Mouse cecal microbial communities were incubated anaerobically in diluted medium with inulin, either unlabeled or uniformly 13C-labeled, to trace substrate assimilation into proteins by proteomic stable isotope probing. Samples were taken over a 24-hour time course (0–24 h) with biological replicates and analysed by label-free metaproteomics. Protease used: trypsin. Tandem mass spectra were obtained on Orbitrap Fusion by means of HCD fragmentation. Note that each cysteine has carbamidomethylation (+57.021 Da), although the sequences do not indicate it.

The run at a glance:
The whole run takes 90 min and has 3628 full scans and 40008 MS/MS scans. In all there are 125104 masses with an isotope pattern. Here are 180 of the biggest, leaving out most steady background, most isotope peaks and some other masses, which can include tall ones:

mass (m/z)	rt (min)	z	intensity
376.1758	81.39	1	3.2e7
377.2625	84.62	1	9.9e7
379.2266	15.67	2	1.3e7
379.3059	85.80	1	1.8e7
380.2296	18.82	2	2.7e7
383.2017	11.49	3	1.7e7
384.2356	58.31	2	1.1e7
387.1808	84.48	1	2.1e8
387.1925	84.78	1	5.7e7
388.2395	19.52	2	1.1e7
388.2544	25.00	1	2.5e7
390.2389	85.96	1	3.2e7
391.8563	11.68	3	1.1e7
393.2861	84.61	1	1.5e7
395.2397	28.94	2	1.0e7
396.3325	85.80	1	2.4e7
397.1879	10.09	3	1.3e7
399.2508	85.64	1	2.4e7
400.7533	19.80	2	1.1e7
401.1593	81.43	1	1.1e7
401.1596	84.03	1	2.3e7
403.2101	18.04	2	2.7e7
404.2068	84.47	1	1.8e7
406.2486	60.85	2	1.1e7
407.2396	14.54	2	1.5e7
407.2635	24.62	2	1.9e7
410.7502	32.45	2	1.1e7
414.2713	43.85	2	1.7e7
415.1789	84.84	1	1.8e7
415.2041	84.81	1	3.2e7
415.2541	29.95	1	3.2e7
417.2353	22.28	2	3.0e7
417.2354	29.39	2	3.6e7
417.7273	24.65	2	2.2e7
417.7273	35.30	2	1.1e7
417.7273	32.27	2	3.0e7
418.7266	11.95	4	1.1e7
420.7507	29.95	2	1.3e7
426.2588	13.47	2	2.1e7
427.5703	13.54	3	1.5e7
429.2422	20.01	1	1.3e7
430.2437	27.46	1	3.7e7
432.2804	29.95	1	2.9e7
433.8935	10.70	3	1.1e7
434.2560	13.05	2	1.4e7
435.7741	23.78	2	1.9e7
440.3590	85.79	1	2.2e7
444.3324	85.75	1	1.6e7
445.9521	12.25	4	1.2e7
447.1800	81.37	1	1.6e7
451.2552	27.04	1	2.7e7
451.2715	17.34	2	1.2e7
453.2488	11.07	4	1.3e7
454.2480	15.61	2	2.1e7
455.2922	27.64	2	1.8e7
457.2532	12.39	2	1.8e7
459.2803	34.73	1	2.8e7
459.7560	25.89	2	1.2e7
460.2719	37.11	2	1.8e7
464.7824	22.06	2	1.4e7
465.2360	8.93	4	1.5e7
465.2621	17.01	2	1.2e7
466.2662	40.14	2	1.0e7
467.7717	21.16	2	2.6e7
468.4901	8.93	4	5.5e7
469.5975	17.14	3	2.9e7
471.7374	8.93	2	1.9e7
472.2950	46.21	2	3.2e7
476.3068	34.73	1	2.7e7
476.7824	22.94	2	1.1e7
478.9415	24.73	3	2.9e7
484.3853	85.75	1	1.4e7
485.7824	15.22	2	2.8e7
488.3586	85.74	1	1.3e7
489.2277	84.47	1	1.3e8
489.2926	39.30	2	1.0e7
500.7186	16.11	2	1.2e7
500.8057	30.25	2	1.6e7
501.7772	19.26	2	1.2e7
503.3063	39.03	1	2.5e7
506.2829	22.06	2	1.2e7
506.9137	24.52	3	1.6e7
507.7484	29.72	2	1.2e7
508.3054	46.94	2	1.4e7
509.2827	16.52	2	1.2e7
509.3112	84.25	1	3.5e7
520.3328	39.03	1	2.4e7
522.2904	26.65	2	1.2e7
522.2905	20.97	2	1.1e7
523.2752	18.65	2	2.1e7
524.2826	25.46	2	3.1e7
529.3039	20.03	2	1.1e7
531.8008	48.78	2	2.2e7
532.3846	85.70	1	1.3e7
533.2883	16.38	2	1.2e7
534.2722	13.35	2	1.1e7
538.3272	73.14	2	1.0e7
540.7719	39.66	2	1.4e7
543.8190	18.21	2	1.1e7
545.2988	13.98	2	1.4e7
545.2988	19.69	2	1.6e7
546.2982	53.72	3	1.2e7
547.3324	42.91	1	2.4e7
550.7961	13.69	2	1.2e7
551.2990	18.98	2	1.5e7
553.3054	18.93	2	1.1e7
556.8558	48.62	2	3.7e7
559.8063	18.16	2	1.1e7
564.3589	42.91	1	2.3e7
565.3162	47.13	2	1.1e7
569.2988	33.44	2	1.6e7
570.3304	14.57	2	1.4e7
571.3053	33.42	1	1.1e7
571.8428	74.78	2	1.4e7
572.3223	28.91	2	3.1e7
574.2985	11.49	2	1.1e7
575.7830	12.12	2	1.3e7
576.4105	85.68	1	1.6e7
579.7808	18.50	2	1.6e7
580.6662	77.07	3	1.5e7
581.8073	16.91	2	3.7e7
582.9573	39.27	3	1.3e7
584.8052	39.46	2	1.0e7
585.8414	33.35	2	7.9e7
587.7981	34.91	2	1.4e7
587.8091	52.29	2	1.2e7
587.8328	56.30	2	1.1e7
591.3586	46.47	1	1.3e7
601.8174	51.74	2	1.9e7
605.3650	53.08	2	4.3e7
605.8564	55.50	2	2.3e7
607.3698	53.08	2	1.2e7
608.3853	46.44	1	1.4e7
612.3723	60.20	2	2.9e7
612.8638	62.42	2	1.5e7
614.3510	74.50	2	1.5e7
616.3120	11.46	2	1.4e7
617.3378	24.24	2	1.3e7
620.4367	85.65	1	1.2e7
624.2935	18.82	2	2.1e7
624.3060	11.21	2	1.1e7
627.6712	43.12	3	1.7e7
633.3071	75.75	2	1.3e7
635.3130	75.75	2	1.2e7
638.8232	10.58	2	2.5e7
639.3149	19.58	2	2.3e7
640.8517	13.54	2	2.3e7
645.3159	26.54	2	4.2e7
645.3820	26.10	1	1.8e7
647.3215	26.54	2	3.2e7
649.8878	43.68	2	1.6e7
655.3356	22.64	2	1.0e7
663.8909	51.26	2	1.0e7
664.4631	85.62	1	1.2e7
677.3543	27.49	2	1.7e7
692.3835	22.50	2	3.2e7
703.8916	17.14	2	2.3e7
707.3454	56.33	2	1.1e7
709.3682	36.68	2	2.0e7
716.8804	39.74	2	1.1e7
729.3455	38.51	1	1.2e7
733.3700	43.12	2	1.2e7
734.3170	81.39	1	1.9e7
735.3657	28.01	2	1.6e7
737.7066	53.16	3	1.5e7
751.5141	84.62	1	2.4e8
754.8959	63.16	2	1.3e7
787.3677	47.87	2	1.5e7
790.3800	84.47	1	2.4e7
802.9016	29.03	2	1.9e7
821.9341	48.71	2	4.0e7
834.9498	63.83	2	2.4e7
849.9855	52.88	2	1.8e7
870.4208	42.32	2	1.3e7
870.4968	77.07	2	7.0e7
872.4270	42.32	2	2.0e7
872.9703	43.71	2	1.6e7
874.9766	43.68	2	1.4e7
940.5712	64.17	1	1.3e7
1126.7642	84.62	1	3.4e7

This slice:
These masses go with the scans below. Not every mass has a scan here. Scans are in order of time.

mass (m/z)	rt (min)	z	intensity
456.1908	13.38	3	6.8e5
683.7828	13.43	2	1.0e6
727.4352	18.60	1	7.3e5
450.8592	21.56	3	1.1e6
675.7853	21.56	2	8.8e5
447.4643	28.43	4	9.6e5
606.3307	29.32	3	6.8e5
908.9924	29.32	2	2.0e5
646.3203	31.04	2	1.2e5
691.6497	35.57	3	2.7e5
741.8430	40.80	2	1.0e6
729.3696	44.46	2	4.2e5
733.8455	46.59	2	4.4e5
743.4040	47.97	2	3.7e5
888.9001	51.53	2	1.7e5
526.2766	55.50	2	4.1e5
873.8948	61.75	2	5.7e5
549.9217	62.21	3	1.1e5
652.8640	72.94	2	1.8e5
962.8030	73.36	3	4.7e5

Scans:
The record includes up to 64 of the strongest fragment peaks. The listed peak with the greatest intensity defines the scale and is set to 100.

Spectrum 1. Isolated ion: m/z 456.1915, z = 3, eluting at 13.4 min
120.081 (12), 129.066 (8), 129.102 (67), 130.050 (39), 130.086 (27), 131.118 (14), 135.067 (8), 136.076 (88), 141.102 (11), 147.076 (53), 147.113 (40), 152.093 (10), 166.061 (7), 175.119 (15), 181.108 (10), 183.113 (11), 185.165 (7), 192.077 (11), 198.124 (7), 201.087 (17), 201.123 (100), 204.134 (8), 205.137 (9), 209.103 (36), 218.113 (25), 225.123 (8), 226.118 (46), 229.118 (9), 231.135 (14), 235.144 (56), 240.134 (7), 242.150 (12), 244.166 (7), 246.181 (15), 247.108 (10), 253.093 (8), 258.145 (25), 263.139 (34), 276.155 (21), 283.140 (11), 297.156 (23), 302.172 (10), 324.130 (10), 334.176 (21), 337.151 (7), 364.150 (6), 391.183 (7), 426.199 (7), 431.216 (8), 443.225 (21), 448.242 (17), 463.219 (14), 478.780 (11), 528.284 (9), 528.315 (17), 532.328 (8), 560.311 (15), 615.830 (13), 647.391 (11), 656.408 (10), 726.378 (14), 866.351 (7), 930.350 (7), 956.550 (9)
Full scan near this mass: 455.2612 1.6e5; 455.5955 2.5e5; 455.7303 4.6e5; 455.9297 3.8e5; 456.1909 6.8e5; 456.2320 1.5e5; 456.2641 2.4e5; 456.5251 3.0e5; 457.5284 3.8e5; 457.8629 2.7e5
Peptide call: DLAHDYNM[+15.9949]DEK
ID confidence: firm
Assigned peaks: y1-H2O (129.102) | y1-NH3 (130.086) | imm Y (136.076) | y1 (147.113) | a2 (201.123) | b2 (229.118) | y2-H2O (258.145) | y2 (276.155) | AHD internal (324.130) | y3 (391.183) | y7-CH4SO (866.351) | y7 (930.350)

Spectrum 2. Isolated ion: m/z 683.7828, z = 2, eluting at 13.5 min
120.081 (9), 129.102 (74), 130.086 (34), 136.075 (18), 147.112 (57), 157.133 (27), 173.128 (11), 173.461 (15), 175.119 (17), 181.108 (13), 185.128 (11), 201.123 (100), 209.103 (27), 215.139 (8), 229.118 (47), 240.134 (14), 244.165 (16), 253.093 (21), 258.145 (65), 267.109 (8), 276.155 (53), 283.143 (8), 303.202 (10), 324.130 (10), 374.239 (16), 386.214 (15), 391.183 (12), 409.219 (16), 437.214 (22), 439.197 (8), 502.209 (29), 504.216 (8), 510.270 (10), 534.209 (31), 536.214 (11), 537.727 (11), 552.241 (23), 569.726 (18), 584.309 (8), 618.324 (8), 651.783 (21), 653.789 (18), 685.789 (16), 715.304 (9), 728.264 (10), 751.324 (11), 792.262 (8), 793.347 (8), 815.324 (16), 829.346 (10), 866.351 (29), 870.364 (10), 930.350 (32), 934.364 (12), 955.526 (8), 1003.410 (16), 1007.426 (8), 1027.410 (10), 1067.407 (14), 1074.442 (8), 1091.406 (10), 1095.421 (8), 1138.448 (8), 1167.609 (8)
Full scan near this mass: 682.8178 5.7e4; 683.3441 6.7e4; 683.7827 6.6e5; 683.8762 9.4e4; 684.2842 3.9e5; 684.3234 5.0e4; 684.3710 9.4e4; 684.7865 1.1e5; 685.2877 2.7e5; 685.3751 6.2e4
Same neutral mass as scan 1, in a different charge state and at about the same time. Recurring here: scan 1's b2, y1, y2, y3 and y7.
Peptide call: DLAHDYNM[+15.9949]DEK
ID confidence: firm
Assigned peaks: y1-H2O (129.102) | y1-NH3 (130.086) | imm Y (136.075) | y1 (147.112) | LA-CO internal (157.133) | AH-CO internal (181.108) | LA internal (185.128) | a2 (201.123) | AH internal (209.103) | b2 (229.118) | HD internal (253.093) | y2-H2O (258.145) | y2 (276.155) | AHD internal (324.130) | y3 (391.183) | a4 (409.219) | b4 (437.214) | y8-CH4SO^2+ (502.209) | y8^2+ (534.209) | y9-CH4SO^2+ (537.727) | b5 (552.241) | y9^2+ (569.726) | precursor-CH4SO^2+ (651.783) | b6 (715.304) | y6-CH4SO (751.324) | y6 (815.324) | b7 (829.346) | y7-CH4SO (866.351) | y7 (930.350) | y8-CH4SO (1003.410) | b9-CH4SO (1027.410) | y8 (1067.407) | y9-CH4SO (1074.442) | b9 (1091.406) | y9 (1138.448)

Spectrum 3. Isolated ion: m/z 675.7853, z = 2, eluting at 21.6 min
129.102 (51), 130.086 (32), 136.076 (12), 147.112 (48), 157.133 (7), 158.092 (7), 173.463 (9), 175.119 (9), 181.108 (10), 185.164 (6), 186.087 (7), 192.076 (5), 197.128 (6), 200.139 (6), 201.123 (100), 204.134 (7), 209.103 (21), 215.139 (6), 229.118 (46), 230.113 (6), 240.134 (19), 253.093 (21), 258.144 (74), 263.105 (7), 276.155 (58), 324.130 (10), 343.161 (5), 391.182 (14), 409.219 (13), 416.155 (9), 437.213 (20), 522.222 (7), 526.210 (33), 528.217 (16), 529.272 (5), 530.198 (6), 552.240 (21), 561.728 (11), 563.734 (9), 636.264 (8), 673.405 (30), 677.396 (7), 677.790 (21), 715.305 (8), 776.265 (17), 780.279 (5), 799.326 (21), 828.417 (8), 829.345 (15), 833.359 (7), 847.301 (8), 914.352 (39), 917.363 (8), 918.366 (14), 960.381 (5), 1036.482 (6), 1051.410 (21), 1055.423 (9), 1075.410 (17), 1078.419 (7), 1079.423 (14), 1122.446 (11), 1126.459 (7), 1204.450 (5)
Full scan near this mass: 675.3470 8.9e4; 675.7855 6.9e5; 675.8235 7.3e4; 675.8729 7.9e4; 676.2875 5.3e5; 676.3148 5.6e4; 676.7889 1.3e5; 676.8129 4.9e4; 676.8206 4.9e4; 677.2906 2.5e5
Relative to scan 2, this peptide measures about 15.99 Da lighter. Shared peaks include scan 2's b2, b4, b5, b6, b7, y1, y2 and y3. Shifted by that mass, divided by the ion's charge: that scan's b9 to 1075.410, y6 to 799.326, y7 to 914.352, y8 to 1051.410, y8^2+ to 526.210.
Peptide call: DLAHDYNMDEK
ID confidence: firm
Assigned peaks: y1-H2O (129.102) | y1-NH3 (130.086) | imm Y (136.076) | y1 (147.112) | AH-CO internal (181.108) | a2 (201.123) | AH internal (209.103) | b2 (229.118) | HD internal (253.093) | y2-H2O (258.144) | y2 (276.155) | AHD internal (324.130) | y3 (391.182) | a4 (409.219) | HDY internal (416.155) | b4 (437.213) | y4 (522.222) | y8^2+ (526.210) | HDYN internal (530.198) | b5 (552.240) | y9^2+ (561.728) | y5 (636.264) | b6 (715.305) | y6 (799.326) | b7 (829.345) | y7 (914.352) | b8 (960.381) | y8 (1051.410) | b9 (1075.410) | y9 (1122.446) | b10 (1204.450)

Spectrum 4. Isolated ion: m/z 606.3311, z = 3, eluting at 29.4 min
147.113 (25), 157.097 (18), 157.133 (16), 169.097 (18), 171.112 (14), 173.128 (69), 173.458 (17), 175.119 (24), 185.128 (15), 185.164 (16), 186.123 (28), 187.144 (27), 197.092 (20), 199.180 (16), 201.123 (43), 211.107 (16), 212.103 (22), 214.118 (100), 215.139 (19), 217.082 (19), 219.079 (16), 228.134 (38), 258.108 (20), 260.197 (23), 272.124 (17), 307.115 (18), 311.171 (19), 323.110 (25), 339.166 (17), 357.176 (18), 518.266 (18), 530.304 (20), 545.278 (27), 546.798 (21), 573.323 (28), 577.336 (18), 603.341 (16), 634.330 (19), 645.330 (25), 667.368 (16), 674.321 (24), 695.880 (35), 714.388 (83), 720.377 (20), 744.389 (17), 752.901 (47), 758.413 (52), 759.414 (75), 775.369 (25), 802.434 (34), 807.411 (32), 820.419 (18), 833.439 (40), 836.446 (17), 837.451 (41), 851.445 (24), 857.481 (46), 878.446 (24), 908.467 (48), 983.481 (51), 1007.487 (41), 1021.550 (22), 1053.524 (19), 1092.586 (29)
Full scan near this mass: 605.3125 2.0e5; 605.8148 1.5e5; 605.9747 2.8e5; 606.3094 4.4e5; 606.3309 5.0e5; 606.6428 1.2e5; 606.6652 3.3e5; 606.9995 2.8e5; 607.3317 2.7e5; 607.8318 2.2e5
Peptide call: VNVNGGAIALGHPVGASGAR
ID confidence: firm
Assigned peaks: y1 (175.119) | a2 (186.123) | b2-NH3 (197.092) | b2 (214.118) | VGA internal (228.134) | y6 (518.266) | y12^2+ (546.798) | y13^2+ (603.341) | y15^2+ (667.368) | y16^2+ (695.880) | y8 (714.388) | y17-NH3^2+ (744.389) | y17^2+ (752.901) | y18^2+ (802.434) | y9-H2O (833.439) | y9 (851.445) | y10 (908.467) | y11 (1021.550) | y12 (1092.586)

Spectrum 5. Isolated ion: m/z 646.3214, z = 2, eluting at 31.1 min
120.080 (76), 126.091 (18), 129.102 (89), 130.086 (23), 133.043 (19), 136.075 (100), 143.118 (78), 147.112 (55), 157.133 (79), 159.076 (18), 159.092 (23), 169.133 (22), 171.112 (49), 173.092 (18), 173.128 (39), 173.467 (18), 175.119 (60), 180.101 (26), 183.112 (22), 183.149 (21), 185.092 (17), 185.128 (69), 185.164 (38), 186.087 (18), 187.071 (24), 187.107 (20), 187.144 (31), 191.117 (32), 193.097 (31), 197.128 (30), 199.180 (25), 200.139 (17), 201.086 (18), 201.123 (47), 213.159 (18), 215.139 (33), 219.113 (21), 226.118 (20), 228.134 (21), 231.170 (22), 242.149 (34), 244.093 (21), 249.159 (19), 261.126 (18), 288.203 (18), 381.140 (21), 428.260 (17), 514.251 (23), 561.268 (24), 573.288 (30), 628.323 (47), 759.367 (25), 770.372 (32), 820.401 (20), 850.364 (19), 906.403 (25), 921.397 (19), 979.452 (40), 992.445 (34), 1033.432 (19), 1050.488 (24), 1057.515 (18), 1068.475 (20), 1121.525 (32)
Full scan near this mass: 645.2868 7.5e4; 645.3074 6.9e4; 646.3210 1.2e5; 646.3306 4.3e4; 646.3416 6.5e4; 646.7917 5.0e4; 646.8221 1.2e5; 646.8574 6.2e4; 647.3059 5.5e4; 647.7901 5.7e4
Peptide call: AVAAGYWHNFR
ID confidence: firm
Assigned peaks: imm F (120.080) | imm Y (136.075) | a2 (143.118) | imm W (159.092) | b2 (171.112) | y1 (175.119) | b3 (242.149) | y9^2+ (561.268) | y4 (573.288) | y5 (759.367) | y7 (979.452) | y8 (1050.488) | y9 (1121.525)

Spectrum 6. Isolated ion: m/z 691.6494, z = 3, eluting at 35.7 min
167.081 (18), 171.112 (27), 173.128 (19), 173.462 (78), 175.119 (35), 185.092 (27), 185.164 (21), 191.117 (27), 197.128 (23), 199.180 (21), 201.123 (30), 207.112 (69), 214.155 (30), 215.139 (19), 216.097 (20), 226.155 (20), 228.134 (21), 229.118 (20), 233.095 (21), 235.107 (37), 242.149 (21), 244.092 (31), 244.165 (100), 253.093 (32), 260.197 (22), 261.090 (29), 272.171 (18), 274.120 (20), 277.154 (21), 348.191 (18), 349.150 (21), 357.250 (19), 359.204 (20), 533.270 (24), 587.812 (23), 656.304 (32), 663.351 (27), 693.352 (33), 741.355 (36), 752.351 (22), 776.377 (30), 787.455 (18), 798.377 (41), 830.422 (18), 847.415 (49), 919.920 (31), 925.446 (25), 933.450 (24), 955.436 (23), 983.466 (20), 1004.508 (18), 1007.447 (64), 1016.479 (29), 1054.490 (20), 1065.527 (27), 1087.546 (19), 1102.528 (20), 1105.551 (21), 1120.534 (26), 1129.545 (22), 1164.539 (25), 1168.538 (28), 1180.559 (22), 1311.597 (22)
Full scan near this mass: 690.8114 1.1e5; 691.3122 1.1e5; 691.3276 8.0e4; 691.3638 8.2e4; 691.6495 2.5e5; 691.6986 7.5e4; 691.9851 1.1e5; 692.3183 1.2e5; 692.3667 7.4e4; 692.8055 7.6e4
Peptide call: YANENGLMDGTSADKFSPR
ID confidence: firm
Assigned peaks: y1 (175.119) | a2 (207.112) | b2 (235.107) | y2 (272.171) | b3 (349.150) | y3 (359.204) | y10^2+ (533.270) | y12^2+ (656.304) | y14^2+ (741.355) | y15^2+ (798.377) | y17^2+ (919.920) | y18^2+ (955.436) | y10 (1065.527) | y11 (1180.559) | y12 (1311.597)

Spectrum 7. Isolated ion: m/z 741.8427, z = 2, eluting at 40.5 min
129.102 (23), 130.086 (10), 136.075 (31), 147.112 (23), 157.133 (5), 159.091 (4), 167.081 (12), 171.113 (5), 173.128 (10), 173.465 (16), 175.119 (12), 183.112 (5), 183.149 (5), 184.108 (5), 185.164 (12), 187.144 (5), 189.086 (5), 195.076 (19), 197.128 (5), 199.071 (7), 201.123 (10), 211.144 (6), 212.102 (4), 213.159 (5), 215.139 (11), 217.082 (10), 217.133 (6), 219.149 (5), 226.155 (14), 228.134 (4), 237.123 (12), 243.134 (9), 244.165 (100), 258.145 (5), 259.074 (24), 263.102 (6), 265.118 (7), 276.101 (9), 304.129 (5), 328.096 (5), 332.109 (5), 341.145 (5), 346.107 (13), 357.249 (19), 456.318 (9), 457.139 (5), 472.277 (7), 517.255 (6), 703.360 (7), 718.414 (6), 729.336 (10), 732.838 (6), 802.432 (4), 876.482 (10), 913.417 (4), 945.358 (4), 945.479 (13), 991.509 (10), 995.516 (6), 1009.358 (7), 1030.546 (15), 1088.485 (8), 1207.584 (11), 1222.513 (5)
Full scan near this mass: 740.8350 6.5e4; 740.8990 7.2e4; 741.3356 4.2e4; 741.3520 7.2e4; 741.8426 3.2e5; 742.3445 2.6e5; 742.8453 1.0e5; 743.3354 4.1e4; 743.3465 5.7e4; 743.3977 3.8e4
Peptide call: QM[+15.9949]SEDGTFDVLPK
ID confidence: firm
Assigned peaks: y1-H2O (129.102) | y1-NH3 (130.086) | y1 (147.112) | b2-CH4SO (212.102) | y2-H2O (226.155) | y2 (244.165) | b2-NH3 (259.074) | b2 (276.101) | SED internal (332.109) | b3-NH3 (346.107) | y3 (357.249) | y4 (456.318) | y6 (718.414) | precursor-H2O^2+ (732.838) | y7-NH3 (802.432) | y8 (876.482) | y9 (991.509) | b9-H2O (1009.358) | y11 (1207.584)

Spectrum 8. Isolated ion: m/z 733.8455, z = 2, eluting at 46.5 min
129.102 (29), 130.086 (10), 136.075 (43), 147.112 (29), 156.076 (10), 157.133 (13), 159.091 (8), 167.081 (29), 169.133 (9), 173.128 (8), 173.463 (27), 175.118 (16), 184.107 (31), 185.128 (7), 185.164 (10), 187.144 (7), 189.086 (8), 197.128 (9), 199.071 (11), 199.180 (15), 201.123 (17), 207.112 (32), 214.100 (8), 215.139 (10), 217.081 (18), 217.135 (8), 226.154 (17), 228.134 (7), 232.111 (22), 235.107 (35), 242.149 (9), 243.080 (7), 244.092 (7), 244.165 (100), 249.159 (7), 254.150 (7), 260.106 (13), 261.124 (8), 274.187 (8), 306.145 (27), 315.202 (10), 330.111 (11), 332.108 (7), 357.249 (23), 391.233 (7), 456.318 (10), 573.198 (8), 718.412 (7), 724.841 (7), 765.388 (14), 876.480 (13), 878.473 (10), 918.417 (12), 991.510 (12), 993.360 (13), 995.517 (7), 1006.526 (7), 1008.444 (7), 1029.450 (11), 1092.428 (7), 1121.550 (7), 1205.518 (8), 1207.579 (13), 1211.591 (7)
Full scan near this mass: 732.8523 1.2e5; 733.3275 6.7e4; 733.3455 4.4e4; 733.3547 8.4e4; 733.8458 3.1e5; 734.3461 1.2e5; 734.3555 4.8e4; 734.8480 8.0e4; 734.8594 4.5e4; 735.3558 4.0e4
Against scan 7, the neutral mass is about 15.99 Da lighter. The peaks in common include that scan's y1, y2, y3, y4, y6, y8, y9 and y11. Shifted by that mass: that scan's b2 to 260.106.
Peptide call: QMSEDGTFDVLPK
ID confidence: firm
Assigned peaks: y1-H2O (129.102) | y1-NH3 (130.086) | y1 (147.112) | y2-H2O (226.154) | a2 (232.111) | b2-NH3 (243.080) | y2 (244.165) | b2 (260.106) | GTF internal (306.145) | b3-NH3 (330.111) | SED internal (332.108) | y3 (357.249) | y4 (456.318) | b5-H2O (573.198) | y6 (718.412) | precursor-H2O^2+ (724.841) | y8 (876.480) | y9 (991.510) | b9-H2O (993.360) | b10-H2O (1092.428) | b11-H2O (1205.518) | y11 (1207.579)

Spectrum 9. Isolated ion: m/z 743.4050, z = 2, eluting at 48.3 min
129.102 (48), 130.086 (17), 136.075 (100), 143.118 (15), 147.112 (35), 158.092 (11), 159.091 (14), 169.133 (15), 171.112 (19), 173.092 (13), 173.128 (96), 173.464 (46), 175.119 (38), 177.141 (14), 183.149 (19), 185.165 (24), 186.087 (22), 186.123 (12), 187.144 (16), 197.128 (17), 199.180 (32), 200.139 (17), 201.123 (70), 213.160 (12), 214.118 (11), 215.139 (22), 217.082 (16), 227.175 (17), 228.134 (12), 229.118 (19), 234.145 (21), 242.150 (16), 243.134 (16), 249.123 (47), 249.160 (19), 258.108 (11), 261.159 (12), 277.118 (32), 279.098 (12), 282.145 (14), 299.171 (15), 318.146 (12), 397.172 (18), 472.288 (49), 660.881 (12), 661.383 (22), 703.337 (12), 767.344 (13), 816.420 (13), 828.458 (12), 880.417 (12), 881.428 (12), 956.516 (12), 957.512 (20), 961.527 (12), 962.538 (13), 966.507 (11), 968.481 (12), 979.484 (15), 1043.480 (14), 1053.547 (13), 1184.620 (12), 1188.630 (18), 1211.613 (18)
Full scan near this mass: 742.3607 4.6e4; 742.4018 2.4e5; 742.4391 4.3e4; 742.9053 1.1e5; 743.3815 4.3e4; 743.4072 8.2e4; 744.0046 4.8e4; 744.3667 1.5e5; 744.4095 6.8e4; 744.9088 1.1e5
Peptide call: unknown

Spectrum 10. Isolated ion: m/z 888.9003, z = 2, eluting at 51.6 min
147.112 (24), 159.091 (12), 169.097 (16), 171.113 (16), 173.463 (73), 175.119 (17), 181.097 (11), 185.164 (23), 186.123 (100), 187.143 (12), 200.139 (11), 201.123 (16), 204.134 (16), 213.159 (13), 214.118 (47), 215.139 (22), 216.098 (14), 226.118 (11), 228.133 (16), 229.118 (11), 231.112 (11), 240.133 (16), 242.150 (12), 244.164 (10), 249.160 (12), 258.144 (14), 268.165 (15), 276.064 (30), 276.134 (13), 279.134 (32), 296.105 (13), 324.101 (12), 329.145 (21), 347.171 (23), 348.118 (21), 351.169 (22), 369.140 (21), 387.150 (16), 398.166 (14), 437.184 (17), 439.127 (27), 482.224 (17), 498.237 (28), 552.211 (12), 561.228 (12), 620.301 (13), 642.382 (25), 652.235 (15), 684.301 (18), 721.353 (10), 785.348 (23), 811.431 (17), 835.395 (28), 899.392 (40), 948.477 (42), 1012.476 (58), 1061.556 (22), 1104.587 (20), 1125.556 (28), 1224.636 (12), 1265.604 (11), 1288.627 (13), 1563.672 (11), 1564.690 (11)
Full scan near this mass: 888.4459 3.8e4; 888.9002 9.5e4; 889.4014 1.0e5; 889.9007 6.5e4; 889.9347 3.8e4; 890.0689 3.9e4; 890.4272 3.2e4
Peptide call: no reliable match

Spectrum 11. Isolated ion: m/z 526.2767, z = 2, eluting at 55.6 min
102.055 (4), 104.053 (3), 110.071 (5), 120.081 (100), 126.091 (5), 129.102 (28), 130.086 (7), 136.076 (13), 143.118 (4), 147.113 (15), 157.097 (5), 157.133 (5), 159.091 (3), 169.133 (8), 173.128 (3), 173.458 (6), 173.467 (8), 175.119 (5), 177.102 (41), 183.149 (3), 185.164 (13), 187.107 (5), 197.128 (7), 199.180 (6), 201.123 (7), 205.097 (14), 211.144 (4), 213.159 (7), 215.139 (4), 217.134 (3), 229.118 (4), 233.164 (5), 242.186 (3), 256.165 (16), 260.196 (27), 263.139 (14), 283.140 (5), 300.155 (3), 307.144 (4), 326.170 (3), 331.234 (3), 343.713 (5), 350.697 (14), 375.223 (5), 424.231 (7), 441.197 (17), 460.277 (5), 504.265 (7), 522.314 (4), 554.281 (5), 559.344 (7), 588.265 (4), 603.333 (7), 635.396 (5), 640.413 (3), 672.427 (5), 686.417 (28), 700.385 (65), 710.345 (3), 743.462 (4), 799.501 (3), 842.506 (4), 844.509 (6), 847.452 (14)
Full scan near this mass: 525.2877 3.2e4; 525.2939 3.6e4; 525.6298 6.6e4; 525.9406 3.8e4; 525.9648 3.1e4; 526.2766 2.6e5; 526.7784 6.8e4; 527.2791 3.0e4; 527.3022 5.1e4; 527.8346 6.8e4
Peptide call: GFFPVEDLK
ID confidence: firm
Assigned peaks: imm E (102.055) | imm F (120.081) | y1-H2O (129.102) | y1-NH3 (130.086) | y1 (147.113) | PV-CO internal (169.133) | a2 (177.102) | PV internal (197.128) | VE-CO internal (201.123) | b2 (205.097) | VE internal (229.118) | y2-H2O (242.186) | y2 (260.196) | PVE internal (326.170) | y6^2+ (350.697) | y3 (375.223) | y7^2+ (424.231) | PVED internal (441.197) | y4 (504.265) | PVEDL internal (554.281) | y5 (603.333) | y6 (700.385) | y7 (847.452)

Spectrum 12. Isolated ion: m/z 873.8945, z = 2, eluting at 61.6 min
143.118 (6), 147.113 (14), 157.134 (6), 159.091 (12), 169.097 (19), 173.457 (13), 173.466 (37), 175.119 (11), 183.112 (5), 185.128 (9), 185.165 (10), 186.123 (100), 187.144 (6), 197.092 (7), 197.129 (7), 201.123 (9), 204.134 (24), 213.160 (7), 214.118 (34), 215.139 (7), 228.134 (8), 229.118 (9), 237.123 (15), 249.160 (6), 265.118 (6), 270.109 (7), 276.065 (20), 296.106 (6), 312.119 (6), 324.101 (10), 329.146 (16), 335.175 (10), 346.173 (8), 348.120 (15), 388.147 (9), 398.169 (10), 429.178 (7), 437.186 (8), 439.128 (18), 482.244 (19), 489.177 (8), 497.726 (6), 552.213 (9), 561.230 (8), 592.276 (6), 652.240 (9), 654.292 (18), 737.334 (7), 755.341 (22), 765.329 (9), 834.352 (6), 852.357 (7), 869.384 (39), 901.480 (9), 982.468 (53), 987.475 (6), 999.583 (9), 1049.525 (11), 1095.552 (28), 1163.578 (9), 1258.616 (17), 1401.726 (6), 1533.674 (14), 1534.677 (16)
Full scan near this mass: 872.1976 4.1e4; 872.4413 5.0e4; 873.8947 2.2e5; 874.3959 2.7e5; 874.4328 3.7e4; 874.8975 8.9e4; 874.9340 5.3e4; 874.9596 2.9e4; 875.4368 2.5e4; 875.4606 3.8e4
Peptide call: NVDCYIINTGDFMGK
ID confidence: firm
Assigned peaks: y1 (147.113) | a2 (186.123) | b2-NH3 (197.092) | y2 (204.134) | b2 (214.118) | IN internal (228.134) | DC internal (276.065) | CY-CO internal (296.106) | b3-NH3 (312.119) | CY internal (324.101) | b3 (329.146) | y3 (335.175) | NTGD internal (388.147) | CYI internal (437.186) | DCY internal (439.128) | y4 (482.244) | b4 (489.177) | DCYI internal (552.213) | b5 (652.240) | y6 (654.292) | y7-H2O (737.334) | y7 (755.341) | b6 (765.329) | y8-NH3 (852.357) | y8 (869.384) | y9 (982.468) | y10 (1095.552) | y11 (1258.616) | y13 (1533.674) | y13 13C (1534.677)

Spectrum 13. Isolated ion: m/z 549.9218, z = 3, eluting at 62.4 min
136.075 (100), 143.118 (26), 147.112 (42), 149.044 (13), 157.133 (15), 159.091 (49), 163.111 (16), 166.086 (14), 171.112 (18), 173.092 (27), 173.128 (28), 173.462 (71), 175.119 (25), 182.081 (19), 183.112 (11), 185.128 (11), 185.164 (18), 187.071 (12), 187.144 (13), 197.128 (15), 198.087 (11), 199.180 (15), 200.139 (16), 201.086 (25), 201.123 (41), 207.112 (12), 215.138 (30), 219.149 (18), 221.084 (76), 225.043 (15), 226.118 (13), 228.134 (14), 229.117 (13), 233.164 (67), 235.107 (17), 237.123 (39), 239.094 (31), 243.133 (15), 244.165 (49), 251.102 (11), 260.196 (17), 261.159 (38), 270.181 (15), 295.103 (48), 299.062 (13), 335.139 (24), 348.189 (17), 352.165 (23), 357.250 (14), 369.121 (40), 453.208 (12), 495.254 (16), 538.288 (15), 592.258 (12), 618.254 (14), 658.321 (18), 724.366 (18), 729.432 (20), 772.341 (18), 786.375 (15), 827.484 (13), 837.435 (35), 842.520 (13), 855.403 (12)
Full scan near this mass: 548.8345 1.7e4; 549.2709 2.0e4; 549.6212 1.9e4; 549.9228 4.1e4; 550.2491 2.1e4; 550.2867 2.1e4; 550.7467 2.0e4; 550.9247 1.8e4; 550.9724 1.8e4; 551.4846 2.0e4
Peptide call: AEAAQM[+15.9949]LMQYFSNK
ID confidence: fair
Lower-ranked matches: AEAAQMLM[+15.9949]QYFSNK - speculative
Assigned peaks, taking the likeliest candidate: imm Y (136.075) | y1 (147.112) | y3-NH3^2+ (166.086) | a2 (173.092) | b2 (201.086) | y3 (348.189) | b5-H2O (453.208) | y4 (495.254) | b6 (618.254) | y5 (658.321) | y6 (786.375)

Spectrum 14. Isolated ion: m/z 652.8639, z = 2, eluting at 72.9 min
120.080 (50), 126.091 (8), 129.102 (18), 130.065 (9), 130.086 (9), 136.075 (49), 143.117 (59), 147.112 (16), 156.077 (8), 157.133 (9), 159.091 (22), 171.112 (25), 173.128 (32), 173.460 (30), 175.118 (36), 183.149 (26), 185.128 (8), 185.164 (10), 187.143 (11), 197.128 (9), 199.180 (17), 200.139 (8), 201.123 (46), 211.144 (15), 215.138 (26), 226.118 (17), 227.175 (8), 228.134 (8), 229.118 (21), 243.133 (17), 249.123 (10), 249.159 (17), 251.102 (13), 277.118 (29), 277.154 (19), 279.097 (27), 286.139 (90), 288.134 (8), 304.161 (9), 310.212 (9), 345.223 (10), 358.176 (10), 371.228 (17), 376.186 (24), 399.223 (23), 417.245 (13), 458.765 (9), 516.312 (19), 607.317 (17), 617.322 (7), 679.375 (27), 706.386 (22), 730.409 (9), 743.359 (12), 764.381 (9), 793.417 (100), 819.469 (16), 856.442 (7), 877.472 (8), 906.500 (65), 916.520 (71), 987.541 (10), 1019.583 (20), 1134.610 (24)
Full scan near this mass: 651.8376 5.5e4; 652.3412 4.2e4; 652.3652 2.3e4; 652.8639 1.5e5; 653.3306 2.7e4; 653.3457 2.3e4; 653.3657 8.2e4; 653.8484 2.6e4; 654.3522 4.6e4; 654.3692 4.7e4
Peptide call: no confident match

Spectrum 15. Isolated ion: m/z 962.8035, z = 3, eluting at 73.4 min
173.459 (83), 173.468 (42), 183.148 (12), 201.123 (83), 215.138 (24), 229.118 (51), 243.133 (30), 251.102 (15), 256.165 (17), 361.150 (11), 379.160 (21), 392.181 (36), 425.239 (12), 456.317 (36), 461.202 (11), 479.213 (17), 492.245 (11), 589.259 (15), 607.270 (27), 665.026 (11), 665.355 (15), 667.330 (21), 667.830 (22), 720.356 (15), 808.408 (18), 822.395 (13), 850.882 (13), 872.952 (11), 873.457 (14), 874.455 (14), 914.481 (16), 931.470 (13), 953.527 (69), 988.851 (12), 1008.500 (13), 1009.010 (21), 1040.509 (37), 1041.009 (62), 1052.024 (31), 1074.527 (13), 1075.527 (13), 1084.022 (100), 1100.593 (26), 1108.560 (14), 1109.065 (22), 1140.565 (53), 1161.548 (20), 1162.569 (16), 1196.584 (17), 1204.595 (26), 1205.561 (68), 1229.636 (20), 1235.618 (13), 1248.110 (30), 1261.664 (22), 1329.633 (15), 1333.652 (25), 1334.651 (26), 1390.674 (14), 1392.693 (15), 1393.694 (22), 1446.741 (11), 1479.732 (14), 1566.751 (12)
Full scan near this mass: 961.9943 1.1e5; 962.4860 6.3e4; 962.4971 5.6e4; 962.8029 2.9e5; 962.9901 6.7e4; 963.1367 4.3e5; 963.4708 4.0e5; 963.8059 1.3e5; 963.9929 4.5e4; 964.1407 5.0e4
Peptide call: DIYSQISGYDNALIKPLGETGSGQGM[+15.9949]R
ID confidence: good
Assigned peaks: a2 (201.123) | b2 (229.118) | YS internal (251.102) | YSQ-H2O internal (361.150) | YSQ internal (379.160) | b3 (392.181) | b4-H2O (461.202) | b4 (479.213) | IYSQ internal (492.245) | b5-H2O (589.259) | b5 (607.270) | y13^2+ (667.330) | y13^2+ 13C (667.830) | b6 (720.356) | y17^2+ (872.952) | y17^2+ 13C (873.457) | y20^2+ (1040.509) | y20^2+ 13C (1041.009) | y21-CH4SO^2+ (1052.024) | y21^2+ (1084.022) | y22-CH4SO^2+ (1108.560) | y22-CH4SO^2+ 13C (1109.065) | y22^2+ (1140.565) | y23^2+ (1204.595) | y12 (1205.561) | y24^2+ (1248.110) | y25^2+ (1329.633) | y13 (1333.652) | y13 13C (1334.651) | y14 (1446.741)

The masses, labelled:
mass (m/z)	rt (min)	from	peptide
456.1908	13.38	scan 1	DLAHDYNM[+15.9949]DEK
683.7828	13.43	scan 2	DLAHDYNM[+15.9949]DEK
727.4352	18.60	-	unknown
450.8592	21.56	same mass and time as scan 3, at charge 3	DLAHDYNMDEK
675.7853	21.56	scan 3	DLAHDYNMDEK
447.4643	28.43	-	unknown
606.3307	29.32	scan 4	VNVNGGAIALGHPVGASGAR
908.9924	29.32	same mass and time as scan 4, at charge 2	VNVNGGAIALGHPVGASGAR
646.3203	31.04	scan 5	AVAAGYWHNFR
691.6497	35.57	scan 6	YANENGLMDGTSADKFSPR
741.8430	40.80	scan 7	QM[+15.9949]SEDGTFDVLPK
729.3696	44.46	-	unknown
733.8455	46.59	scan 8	QMSEDGTFDVLPK
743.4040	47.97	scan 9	unknown
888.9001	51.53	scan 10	unknown
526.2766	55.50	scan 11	GFFPVEDLK
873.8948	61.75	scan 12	NVDCYIINTGDFMGK
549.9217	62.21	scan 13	AEAAQM[+15.9949]LMQYFSNK (site uncertain)
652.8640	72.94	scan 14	unknown
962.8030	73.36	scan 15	DIYSQISGYDNALIKPLGETGSGQGM[+15.9949]R